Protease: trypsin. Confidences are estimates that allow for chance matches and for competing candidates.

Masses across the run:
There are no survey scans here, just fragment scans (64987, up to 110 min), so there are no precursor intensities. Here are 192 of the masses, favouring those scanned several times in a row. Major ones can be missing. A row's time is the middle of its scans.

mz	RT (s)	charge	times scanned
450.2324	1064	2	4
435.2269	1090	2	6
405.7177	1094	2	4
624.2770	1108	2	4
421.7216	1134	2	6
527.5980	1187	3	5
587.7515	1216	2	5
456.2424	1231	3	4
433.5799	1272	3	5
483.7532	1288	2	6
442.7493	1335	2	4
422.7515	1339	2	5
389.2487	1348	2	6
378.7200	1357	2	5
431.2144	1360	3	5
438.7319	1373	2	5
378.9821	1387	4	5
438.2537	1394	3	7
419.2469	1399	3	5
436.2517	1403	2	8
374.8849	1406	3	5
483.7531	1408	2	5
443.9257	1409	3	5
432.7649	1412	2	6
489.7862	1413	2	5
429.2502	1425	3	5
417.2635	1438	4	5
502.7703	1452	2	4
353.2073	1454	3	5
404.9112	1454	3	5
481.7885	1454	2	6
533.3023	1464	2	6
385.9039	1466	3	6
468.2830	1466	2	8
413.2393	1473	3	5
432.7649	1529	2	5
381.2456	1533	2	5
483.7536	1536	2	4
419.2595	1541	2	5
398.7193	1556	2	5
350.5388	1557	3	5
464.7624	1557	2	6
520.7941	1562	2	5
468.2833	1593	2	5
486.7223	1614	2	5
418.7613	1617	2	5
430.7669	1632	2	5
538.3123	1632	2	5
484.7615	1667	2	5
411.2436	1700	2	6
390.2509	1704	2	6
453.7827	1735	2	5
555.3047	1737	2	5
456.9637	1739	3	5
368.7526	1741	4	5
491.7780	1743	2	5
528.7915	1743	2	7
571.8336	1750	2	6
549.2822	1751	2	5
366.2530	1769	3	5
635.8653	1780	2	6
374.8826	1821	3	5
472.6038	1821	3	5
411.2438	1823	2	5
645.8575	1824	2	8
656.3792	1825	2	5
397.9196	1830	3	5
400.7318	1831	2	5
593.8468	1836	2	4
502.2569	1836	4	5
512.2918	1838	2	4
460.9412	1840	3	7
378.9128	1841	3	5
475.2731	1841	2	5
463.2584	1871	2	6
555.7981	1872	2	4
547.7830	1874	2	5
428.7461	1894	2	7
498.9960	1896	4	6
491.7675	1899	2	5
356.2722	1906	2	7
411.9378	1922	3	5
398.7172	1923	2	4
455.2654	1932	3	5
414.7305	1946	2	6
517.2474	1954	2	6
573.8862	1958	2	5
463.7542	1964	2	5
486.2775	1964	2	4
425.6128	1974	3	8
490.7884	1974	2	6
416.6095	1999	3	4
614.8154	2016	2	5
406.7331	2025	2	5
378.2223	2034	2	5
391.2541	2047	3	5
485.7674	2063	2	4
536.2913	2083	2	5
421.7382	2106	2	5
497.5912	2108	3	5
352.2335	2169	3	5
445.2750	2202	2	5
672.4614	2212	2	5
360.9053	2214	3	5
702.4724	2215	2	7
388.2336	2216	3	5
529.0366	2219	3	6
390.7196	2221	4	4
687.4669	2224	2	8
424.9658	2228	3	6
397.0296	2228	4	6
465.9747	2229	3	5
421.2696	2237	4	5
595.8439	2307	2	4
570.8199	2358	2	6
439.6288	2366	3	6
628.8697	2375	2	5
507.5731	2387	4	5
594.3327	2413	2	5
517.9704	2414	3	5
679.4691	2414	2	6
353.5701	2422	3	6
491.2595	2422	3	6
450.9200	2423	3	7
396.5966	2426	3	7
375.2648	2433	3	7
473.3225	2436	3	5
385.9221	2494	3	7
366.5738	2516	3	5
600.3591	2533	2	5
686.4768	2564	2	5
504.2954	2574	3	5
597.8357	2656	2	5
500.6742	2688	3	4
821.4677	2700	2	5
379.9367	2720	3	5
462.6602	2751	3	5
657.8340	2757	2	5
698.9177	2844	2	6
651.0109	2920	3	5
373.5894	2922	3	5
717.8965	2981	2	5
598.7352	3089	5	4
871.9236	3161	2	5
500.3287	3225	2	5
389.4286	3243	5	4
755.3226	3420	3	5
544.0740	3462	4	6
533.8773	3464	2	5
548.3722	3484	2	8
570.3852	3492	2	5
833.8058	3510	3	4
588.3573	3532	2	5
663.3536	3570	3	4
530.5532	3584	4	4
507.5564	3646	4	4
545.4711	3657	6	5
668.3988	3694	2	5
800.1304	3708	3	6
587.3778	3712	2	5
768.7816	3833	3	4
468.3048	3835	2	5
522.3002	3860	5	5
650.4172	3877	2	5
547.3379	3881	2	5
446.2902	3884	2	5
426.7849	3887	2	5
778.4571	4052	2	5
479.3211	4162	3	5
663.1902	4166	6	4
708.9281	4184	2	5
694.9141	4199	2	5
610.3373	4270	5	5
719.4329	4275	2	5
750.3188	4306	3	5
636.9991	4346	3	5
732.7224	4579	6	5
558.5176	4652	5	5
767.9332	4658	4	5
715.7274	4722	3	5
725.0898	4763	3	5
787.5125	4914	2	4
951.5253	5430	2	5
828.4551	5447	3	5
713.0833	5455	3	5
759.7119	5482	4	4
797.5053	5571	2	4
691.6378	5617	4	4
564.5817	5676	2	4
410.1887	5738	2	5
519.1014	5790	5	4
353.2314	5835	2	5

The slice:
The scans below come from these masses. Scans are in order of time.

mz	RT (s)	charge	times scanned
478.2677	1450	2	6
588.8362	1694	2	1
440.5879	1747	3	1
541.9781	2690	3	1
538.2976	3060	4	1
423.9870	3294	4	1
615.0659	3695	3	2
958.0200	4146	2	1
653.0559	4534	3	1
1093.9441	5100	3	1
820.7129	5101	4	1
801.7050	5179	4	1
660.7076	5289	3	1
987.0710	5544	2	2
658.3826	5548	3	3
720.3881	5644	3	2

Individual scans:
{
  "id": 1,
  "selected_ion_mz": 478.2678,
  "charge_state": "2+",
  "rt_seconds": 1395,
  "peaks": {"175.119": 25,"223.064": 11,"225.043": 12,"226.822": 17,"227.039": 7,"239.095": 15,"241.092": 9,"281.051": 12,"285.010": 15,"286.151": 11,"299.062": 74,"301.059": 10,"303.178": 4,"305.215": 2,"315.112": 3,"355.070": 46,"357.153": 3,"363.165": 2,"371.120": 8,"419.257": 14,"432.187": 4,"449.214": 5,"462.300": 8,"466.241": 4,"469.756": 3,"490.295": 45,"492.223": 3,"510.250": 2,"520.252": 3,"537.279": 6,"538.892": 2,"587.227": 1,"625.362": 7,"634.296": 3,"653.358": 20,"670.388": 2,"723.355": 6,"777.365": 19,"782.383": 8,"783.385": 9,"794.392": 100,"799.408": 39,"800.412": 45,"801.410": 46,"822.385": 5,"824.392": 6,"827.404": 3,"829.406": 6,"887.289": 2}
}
Ranked matches: unknown

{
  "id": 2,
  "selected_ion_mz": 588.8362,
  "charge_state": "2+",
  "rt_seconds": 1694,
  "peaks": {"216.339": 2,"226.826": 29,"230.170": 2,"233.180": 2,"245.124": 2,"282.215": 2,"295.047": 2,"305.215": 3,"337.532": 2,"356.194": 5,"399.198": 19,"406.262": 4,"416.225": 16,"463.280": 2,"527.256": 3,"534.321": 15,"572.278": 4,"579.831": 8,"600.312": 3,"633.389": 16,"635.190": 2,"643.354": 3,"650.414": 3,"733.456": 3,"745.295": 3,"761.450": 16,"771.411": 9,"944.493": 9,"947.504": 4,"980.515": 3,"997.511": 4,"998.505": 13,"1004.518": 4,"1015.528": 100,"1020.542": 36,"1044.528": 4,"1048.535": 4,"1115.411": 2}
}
Ranked matches:
  (+304.21)-TGAVQPGSR, 99%
What each peak is:
245.124	y2-NH3
305.215	intact tag
356.194	int(GAVQ)
399.198	y4-NH3
406.262	b1
416.225	y4
463.280	b2
527.256	y5-NH3
534.321	b3
579.831	p-H2O(2+)
633.389	b4
643.354	y6
733.456	a5
761.450	b5
771.411	y8

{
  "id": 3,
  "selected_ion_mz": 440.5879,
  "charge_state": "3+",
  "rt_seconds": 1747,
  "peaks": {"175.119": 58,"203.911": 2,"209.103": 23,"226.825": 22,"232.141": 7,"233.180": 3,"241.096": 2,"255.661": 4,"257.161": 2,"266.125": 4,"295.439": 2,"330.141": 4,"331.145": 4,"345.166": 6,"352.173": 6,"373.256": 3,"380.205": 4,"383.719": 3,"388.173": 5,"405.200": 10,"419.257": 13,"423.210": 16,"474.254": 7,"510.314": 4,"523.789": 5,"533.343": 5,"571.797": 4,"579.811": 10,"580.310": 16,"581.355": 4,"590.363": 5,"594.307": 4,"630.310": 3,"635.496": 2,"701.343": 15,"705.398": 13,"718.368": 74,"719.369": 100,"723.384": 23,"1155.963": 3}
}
Ranked matches:
  (+304.21)-DRYAHVVR, 99%
What each peak is:
175.119	y1
255.661	y4(2+)
257.161	y2-NH3
373.256	y3
474.254	b5(2+)
510.314	y4
523.789	b6(2+)
581.355	y5

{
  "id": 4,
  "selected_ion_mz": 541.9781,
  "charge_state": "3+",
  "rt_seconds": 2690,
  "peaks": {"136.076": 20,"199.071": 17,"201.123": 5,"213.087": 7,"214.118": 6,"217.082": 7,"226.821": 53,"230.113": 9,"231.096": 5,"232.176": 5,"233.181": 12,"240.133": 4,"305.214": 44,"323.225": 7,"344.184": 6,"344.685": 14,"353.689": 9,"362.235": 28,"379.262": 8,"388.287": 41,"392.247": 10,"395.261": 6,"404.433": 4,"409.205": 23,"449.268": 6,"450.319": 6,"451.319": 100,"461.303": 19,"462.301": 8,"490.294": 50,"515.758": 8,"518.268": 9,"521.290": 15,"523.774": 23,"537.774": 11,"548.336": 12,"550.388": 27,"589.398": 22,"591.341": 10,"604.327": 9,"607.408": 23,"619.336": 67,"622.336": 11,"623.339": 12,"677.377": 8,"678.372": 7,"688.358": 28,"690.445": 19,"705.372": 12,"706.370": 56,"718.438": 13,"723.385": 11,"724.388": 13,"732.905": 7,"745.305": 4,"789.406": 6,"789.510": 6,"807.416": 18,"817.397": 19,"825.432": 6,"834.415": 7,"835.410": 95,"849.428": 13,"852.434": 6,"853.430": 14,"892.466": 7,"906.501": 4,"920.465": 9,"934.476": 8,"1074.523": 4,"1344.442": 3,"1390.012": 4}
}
Ranked matches:
  (+304.21)-GQESEVT(-18.01)GVK(+304.21), 90%
What each peak is:
199.071	int(ES-H2O)
217.082	int(ES)
240.133	int(VT(-18.01)G)
305.214	intact tag
362.235	b1
395.261	y5(2+)
451.319	y1
462.301	a2
490.294	b2
550.388	y2
589.398	y3-H2O
591.341	a3
607.408	y3
619.336	b3
623.339	y9-NH3(2+)
678.372	a4
688.358	b4-H2O
690.445	y4
706.370	b4
789.510	y5
807.416	a5
817.397	b5-H2O
835.410	b5
934.476	b6

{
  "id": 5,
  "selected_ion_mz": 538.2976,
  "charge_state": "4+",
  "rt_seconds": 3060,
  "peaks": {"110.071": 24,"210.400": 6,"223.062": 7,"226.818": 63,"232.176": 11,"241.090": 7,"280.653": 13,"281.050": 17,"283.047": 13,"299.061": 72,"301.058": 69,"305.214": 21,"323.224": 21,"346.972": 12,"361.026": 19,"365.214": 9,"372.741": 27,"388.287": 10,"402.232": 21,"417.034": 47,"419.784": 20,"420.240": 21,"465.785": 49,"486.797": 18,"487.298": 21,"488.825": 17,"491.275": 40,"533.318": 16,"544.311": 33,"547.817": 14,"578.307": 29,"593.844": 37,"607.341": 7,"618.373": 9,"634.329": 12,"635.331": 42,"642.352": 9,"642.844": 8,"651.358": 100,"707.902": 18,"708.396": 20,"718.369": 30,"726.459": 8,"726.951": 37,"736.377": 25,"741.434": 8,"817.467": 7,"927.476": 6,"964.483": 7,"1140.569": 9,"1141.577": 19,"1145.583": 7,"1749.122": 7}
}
Ranked matches:
  (+304.21)-DASGTIN(+0.98)VDIDHK(+304.21)R, 99%
What each peak is:
110.071	Imm-H
305.214	intact tag
372.741	y3(2+)
420.240	b1
486.797	y5(2+)
487.298	y5(2+) isotope
491.275	b2
544.311	y6(2+)
578.307	b3
593.844	y7(2+)
635.331	b4
642.352	y8-H2O(2+)
642.844	y8-NH3(2+)
651.358	y8(2+)
707.902	y9(2+)
718.369	b5-H2O
736.377	b5
964.483	b7

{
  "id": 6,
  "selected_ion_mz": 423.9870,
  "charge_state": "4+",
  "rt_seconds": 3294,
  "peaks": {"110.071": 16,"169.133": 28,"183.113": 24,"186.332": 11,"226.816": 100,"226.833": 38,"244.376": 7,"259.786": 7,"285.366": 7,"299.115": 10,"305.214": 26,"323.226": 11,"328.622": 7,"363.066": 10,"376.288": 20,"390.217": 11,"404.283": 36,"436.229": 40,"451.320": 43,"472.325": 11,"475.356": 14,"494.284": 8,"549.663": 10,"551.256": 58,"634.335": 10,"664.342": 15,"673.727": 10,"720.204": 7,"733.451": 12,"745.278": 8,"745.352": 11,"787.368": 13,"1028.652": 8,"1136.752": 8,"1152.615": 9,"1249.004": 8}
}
Ranked matches: unidentified

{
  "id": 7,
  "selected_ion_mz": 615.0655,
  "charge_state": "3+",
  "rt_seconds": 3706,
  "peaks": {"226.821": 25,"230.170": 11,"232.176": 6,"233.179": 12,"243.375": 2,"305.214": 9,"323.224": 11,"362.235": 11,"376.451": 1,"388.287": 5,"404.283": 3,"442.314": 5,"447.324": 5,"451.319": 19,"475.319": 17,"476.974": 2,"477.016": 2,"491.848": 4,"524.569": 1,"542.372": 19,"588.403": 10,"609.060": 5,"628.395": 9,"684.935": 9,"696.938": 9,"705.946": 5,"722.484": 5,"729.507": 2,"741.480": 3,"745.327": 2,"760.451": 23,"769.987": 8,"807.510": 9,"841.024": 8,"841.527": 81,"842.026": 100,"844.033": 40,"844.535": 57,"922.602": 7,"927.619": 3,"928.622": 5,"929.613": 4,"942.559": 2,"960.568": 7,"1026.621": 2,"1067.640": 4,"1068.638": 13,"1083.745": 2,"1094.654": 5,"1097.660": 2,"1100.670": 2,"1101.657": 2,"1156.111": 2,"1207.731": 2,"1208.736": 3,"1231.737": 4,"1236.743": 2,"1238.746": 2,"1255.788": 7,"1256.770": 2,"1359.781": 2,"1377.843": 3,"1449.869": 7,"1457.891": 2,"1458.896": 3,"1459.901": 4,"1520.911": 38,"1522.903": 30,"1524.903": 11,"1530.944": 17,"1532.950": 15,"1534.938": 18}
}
Ranked matches:
  (+304.21)-GLLGDTVK(+304.21)K(+304.21), 99%
What each peak is:
305.214	intact tag
362.235	b1
442.314	y2(2+)
447.324	a2
451.319	y1
475.319	b2
491.848	y3(2+)
542.372	y4(2+)
588.403	b3
609.060	p-H2O(3+)
628.395	y6(2+)
684.935	y7(2+)
696.938	b8(2+)
741.480	y8(2+)
760.451	b5
942.559	b7-H2O
960.568	b7
1083.745	y4
1255.788	y6

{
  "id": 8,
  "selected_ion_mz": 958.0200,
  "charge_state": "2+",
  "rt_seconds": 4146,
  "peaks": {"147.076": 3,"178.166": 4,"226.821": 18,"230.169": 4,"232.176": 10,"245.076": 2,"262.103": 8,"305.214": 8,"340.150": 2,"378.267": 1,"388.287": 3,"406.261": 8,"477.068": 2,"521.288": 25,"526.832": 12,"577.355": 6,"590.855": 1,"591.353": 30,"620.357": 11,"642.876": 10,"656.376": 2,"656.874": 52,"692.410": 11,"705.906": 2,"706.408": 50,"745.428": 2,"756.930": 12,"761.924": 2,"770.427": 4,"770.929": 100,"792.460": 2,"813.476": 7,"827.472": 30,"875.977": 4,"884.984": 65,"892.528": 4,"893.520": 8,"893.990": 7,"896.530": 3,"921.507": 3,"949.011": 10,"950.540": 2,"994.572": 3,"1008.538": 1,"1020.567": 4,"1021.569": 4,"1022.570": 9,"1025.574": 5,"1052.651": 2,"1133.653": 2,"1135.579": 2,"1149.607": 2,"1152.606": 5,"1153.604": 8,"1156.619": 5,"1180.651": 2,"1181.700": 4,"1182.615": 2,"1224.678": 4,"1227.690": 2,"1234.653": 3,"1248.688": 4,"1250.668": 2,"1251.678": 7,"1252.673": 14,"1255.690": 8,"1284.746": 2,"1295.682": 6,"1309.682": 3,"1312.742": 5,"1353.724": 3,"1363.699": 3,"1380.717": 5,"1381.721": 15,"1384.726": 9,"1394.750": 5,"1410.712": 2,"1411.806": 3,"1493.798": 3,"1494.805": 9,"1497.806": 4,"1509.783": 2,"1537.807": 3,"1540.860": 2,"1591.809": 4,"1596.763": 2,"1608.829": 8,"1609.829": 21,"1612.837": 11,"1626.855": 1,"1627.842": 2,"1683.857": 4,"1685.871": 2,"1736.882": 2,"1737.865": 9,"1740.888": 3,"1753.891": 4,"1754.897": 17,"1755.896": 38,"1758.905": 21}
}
Ranked matches:
  (+304.21)-TDVK(+304.21)EMVELDQ, 99%
What each peak is:
147.076	y1
245.076	y2-NH3
262.103	y2
305.214	intact tag
378.267	a1
406.261	b1
521.288	b2
591.353	b5(2+)
620.357	b3
656.874	b6(2+)
706.408	b7(2+)
761.924	b8-H2O(2+)
770.929	b8(2+)
792.460	int(VK(+304.21)EM)
827.472	b9(2+)
875.977	b10-H2O(2+)
884.984	b10(2+)
949.011	p-H2O(2+)
1052.651	b4
1181.700	b5
1284.746	a6
1295.682	y8
1312.742	b6
1394.750	y9
1411.806	b7
1509.783	y10
1540.860	b8

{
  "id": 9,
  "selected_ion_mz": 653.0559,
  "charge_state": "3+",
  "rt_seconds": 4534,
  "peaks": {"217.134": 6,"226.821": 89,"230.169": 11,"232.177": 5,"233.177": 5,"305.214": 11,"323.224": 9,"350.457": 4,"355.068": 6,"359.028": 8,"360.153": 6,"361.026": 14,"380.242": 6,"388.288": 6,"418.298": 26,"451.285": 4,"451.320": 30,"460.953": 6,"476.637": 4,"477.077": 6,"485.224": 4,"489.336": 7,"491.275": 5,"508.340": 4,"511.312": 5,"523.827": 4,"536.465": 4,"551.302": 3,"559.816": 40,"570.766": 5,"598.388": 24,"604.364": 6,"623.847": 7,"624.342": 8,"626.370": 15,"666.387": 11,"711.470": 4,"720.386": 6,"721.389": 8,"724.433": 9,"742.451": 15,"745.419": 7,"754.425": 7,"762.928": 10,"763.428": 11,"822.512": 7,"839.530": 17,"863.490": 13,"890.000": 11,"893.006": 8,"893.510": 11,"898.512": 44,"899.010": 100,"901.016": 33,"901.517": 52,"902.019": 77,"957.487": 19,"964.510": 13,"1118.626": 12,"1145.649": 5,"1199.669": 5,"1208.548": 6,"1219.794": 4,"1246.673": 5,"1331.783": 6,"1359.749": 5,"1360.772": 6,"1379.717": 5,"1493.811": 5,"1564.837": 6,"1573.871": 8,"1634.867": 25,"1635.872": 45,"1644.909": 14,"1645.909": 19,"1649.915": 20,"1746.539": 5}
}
Ranked matches:
  (+304.21)-LANRPFDQIFK(+304.21), 99%
What each peak is:
305.214	intact tag
380.242	b4(2+)
418.298	b1
451.320	y1
489.336	b2
551.302	b7-NH3(2+)
559.816	b7(2+)
598.388	y2
623.847	b8(2+)
711.470	y3
742.451	b4-NH3
839.530	y4
1118.626	b7
1246.673	b8

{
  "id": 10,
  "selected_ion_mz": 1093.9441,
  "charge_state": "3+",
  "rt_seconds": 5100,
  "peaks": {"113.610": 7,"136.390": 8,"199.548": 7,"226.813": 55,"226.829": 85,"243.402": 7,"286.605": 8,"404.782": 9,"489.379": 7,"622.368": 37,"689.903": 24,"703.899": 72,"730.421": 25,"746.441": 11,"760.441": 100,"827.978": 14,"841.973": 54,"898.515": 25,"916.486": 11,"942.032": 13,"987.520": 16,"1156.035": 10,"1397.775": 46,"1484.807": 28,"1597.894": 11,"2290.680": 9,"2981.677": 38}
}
Ranked matches:
  (+304.21)-K(+304.21)AYGTNYLYLSPTVIAADGVNVVSR, 90%
What each peak is:
404.782	b2(2+)
622.368	b6(2+)
703.899	b7(2+)
730.421	y7
760.441	b8(2+)
841.973	b9(2+)
898.515	b10(2+)
916.486	y9
942.032	b11(2+)
987.520	y10
1397.775	y14
1484.807	y15
1597.894	y16

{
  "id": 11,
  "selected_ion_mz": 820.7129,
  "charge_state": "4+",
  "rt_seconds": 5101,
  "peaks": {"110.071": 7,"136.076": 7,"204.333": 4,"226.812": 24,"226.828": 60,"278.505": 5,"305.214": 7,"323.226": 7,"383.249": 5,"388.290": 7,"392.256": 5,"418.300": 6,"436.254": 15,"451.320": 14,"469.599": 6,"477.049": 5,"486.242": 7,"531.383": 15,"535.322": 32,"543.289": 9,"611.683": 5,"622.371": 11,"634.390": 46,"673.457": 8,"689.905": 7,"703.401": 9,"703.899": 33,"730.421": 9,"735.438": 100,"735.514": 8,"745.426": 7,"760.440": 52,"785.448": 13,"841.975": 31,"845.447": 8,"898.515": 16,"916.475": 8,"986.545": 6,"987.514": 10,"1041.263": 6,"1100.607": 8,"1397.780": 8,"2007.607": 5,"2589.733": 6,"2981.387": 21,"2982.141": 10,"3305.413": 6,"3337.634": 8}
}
The same neutral mass as scan 10, at another charge and at about the same time. Recurring here: that scan's b7(2+), b8(2+), b9(2+), b10(2+), y7, y9, y10 and y14.
Ranked matches:
  (+304.21)-K(+304.21)AYGTNYLYLSPTVIAADGVNVVSR, 90%
What each peak is:
136.076	Imm-Y
305.214	intact tag
622.371	b6(2+)
703.899	b7(2+)
730.421	y7
760.440	b8(2+)
841.975	b9(2+)
845.447	y8
898.515	b10(2+)
916.475	y9
987.514	y10
1100.607	y11
1397.780	y14

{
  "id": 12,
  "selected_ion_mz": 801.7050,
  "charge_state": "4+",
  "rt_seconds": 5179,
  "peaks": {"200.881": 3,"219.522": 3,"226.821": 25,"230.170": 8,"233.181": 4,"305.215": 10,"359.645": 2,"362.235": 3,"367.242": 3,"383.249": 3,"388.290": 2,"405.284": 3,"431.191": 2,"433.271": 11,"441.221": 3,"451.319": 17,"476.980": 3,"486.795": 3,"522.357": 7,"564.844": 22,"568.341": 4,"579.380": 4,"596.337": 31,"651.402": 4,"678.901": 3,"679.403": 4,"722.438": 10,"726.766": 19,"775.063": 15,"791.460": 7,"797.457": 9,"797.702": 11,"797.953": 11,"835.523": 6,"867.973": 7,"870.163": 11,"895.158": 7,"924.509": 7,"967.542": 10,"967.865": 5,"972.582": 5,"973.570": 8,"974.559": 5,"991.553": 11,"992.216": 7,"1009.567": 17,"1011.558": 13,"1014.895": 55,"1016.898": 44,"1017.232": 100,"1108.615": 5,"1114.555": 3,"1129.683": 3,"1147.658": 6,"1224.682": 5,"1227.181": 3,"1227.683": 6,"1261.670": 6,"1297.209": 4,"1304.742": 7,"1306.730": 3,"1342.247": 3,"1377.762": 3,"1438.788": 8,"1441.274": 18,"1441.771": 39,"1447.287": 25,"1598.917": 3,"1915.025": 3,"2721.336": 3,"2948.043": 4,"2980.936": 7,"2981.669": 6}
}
Ranked matches:
  (+304.21)-GAYPFADFK(+304.21)EIIDRHLAEAK(+304.21), 99%
What each peak is:
305.215	intact tag
362.235	b1
431.191	int(PFAD)
433.271	b2
451.319	y1
486.795	y6(2+)
522.357	y2
564.844	y7(2+)
568.341	a3
596.337	b3
651.402	y3
678.901	y9(2+)
679.403	y9(2+) isotope
722.438	y4
726.766	y13(3+)
797.457	p-NH3(4+)
797.702	p-NH3(4+) isotope
797.953	p-NH3(4+) 2nd isotope
835.523	y5
867.973	b10(2+)
870.163	y17(3+)
924.509	b11(2+)
972.582	y6
1304.742	y17(2+)
1377.762	y18-NH3(2+)
1598.917	y11

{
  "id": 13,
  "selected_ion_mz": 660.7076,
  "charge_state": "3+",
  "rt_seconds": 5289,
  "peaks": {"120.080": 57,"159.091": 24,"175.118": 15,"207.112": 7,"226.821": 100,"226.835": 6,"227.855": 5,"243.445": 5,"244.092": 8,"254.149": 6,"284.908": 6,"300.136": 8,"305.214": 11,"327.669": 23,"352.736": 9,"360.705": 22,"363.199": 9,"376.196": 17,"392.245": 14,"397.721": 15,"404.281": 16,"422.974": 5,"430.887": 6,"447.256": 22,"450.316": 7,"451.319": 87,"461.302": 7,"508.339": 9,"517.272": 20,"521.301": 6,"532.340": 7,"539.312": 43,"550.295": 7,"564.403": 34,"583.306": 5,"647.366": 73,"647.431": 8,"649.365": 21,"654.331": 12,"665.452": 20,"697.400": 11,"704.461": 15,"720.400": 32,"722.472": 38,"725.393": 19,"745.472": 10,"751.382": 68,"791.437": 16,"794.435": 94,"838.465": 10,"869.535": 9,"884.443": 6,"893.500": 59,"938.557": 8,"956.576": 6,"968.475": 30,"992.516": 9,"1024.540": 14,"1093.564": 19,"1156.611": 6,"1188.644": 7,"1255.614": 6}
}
Ranked matches:
  (+304.21)-VGADFVMSFGTIK(+304.21), 99%
What each peak is:
120.080	Imm-F
244.092	int(GAD)
305.214	intact tag
352.736	y4-H2O(2+)
404.281	b1
451.319	y1
461.302	b2
532.340	b3
564.403	y2
647.366	b4
665.452	y3
704.461	y4-H2O
722.472	y4
794.435	b5
869.535	y5
893.500	b6
938.557	y6-H2O
956.576	y6
1024.540	b7
1093.564	b8-H2O
Likely co-fragmented peptide: (+304.21)-SFWQDFLPHLNDR, charge 3, m/z 660.34; its peaks: y1 175.118, y4 517.272, b2 539.312, y5 654.331, b3 725.393, y6 751.382, b5 968.475

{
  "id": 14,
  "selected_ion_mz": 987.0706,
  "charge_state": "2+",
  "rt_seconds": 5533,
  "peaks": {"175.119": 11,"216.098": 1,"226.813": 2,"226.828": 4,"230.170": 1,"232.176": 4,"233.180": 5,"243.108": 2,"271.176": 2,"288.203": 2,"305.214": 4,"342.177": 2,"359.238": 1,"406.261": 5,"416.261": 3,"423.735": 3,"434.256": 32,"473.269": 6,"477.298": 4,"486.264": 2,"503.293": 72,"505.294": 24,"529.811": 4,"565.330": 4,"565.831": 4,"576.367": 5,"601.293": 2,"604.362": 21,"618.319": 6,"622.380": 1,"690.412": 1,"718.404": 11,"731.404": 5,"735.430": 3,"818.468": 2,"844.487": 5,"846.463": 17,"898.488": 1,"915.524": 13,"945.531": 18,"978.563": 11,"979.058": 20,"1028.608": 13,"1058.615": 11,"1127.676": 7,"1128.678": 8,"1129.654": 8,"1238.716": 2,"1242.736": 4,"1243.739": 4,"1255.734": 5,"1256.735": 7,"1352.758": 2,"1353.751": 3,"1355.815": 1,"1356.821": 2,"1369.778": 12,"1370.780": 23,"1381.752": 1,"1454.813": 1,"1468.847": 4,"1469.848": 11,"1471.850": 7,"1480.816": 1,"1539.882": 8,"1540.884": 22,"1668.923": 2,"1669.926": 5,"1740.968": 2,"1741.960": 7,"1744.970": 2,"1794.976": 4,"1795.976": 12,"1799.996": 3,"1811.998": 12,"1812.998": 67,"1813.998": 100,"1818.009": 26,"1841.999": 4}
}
Ranked matches:
  (+304.21)-EAVNQVIALLDSGALR, 99%
What each peak is:
175.119	y1
216.098	int(SGA)
243.108	int(NQ)
271.176	y2-NH3
288.203	y2
305.214	intact tag
342.177	int(VNQ)
359.238	y3
406.261	a1
416.261	y4
434.256	b1
477.298	a2
486.264	y5-NH3
503.293	y5
505.294	b2
576.367	a3
601.293	y6-NH3
604.362	b3
618.319	y6
690.412	a4
718.404	b4
731.404	y7
818.468	a5
844.487	y8
846.463	b5
915.524	y9
945.531	b6
978.563	p-NH3(2+)
979.058	p-NH3(2+) isotope
1028.608	y10
1058.615	b7
1127.676	y11
1128.678	y11 isotope
1129.654	b8
1238.716	y12-NH3
1242.736	b9
1243.739	b9 isotope
1255.734	y12
1256.735	y12 isotope
1352.758	y13-NH3
1353.751	y13-NH3 isotope
1355.815	b10
1356.821	b10 isotope
1369.778	y13
1468.847	y14
1539.882	y15
1668.923	b14-NH3

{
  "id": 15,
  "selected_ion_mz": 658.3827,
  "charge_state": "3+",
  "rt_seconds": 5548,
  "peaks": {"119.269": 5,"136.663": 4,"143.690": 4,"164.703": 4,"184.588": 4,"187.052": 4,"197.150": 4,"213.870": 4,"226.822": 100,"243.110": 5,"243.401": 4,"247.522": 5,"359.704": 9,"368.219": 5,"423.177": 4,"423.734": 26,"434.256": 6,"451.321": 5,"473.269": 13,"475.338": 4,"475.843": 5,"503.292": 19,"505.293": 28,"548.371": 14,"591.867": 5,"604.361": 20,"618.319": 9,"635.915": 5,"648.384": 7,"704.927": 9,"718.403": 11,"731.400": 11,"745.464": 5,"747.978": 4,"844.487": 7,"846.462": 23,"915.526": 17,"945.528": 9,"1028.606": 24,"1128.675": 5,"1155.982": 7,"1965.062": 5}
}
Same neutral mass as scan 14, in a different charge state and at about the same time. Recurring here: that scan's b5, b6, y5, y6, y7, y8, y9 and y10.
Ranked matches:
  (+304.21)-EAVNQVIALLDSGALR, 99%
What each peak is:
434.256	b1
503.292	y5
505.293	b2
604.361	b3
618.319	y6
718.403	b4
731.400	y7
844.487	y8
846.462	b5
915.526	y9
945.528	b6
1028.606	y10

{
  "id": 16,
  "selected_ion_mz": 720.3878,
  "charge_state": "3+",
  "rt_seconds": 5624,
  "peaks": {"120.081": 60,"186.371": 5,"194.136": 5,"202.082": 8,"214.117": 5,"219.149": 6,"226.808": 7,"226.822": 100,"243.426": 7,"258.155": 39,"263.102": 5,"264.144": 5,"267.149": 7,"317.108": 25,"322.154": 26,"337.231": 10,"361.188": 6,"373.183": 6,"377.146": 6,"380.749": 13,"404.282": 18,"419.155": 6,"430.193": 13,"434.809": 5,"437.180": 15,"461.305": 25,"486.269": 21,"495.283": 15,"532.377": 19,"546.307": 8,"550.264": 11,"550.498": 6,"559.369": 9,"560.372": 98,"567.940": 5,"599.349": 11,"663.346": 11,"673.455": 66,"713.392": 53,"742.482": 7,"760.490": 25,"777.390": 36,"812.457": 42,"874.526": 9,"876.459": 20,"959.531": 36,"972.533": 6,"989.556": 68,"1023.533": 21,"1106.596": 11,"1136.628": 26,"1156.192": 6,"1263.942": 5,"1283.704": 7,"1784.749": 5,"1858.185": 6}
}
Ranked matches:
  (+304.21)-VGVLSNDFFVNLLDM(+15.99)R, 99%
What each peak is:
120.081	Imm-F
202.082	int(SN)
214.117	int(VN)
258.155	y2-CH4SO
263.102	int(DF)
317.108	int(SND)
322.154	y2
361.188	int(FVN)
373.183	y3-CH4SO
377.146	int(NDF)
404.282	b1
430.193	int(LSND)
437.180	y3
461.305	b2
486.269	y4-CH4SO
532.377	a3
550.264	y4
560.372	b3
599.349	y5-CH4SO
663.346	y5
673.455	b4
713.392	y6-CH4SO
742.482	b5-H2O
760.490	b5
777.390	y6
812.457	y7-CH4SO
874.526	b6
876.459	y7
959.531	y8-CH4SO
972.533	b7-NH3
989.556	b7
1023.533	y8
1106.596	y9-CH4SO
1136.628	b8
1283.704	b9

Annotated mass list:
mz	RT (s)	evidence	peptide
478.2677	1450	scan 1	no label
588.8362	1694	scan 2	(+304.21)-TGAVQPGSR
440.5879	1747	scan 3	(+304.21)-DRYAHVVR
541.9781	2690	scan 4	(+304.21)-GQESEVT(-18.01)GVK(+304.21)
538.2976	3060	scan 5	(+304.21)-DASGTIN(+0.98)VDIDHK(+304.21)R
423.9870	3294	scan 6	no label
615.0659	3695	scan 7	(+304.21)-GLLGDTVK(+304.21)K(+304.21)
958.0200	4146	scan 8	(+304.21)-TDVK(+304.21)EMVELDQ
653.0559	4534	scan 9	(+304.21)-LANRPFDQIFK(+304.21)
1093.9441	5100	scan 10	(+304.21)-K(+304.21)AYGTNYLYLSPTVIAADGVNVVSR
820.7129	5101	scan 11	(+304.21)-K(+304.21)AYGTNYLYLSPTVIAADGVNVVSR
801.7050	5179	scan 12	(+304.21)-GAYPFADFK(+304.21)EIIDRHLAEAK(+304.21)
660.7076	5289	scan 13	(+304.21)-VGADFVMSFGTIK(+304.21)
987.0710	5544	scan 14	(+304.21)-EAVNQVIALLDSGALR
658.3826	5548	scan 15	(+304.21)-EAVNQVIALLDSGALR
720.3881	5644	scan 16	(+304.21)-VGVLSNDFFVNLLDM(+15.99)R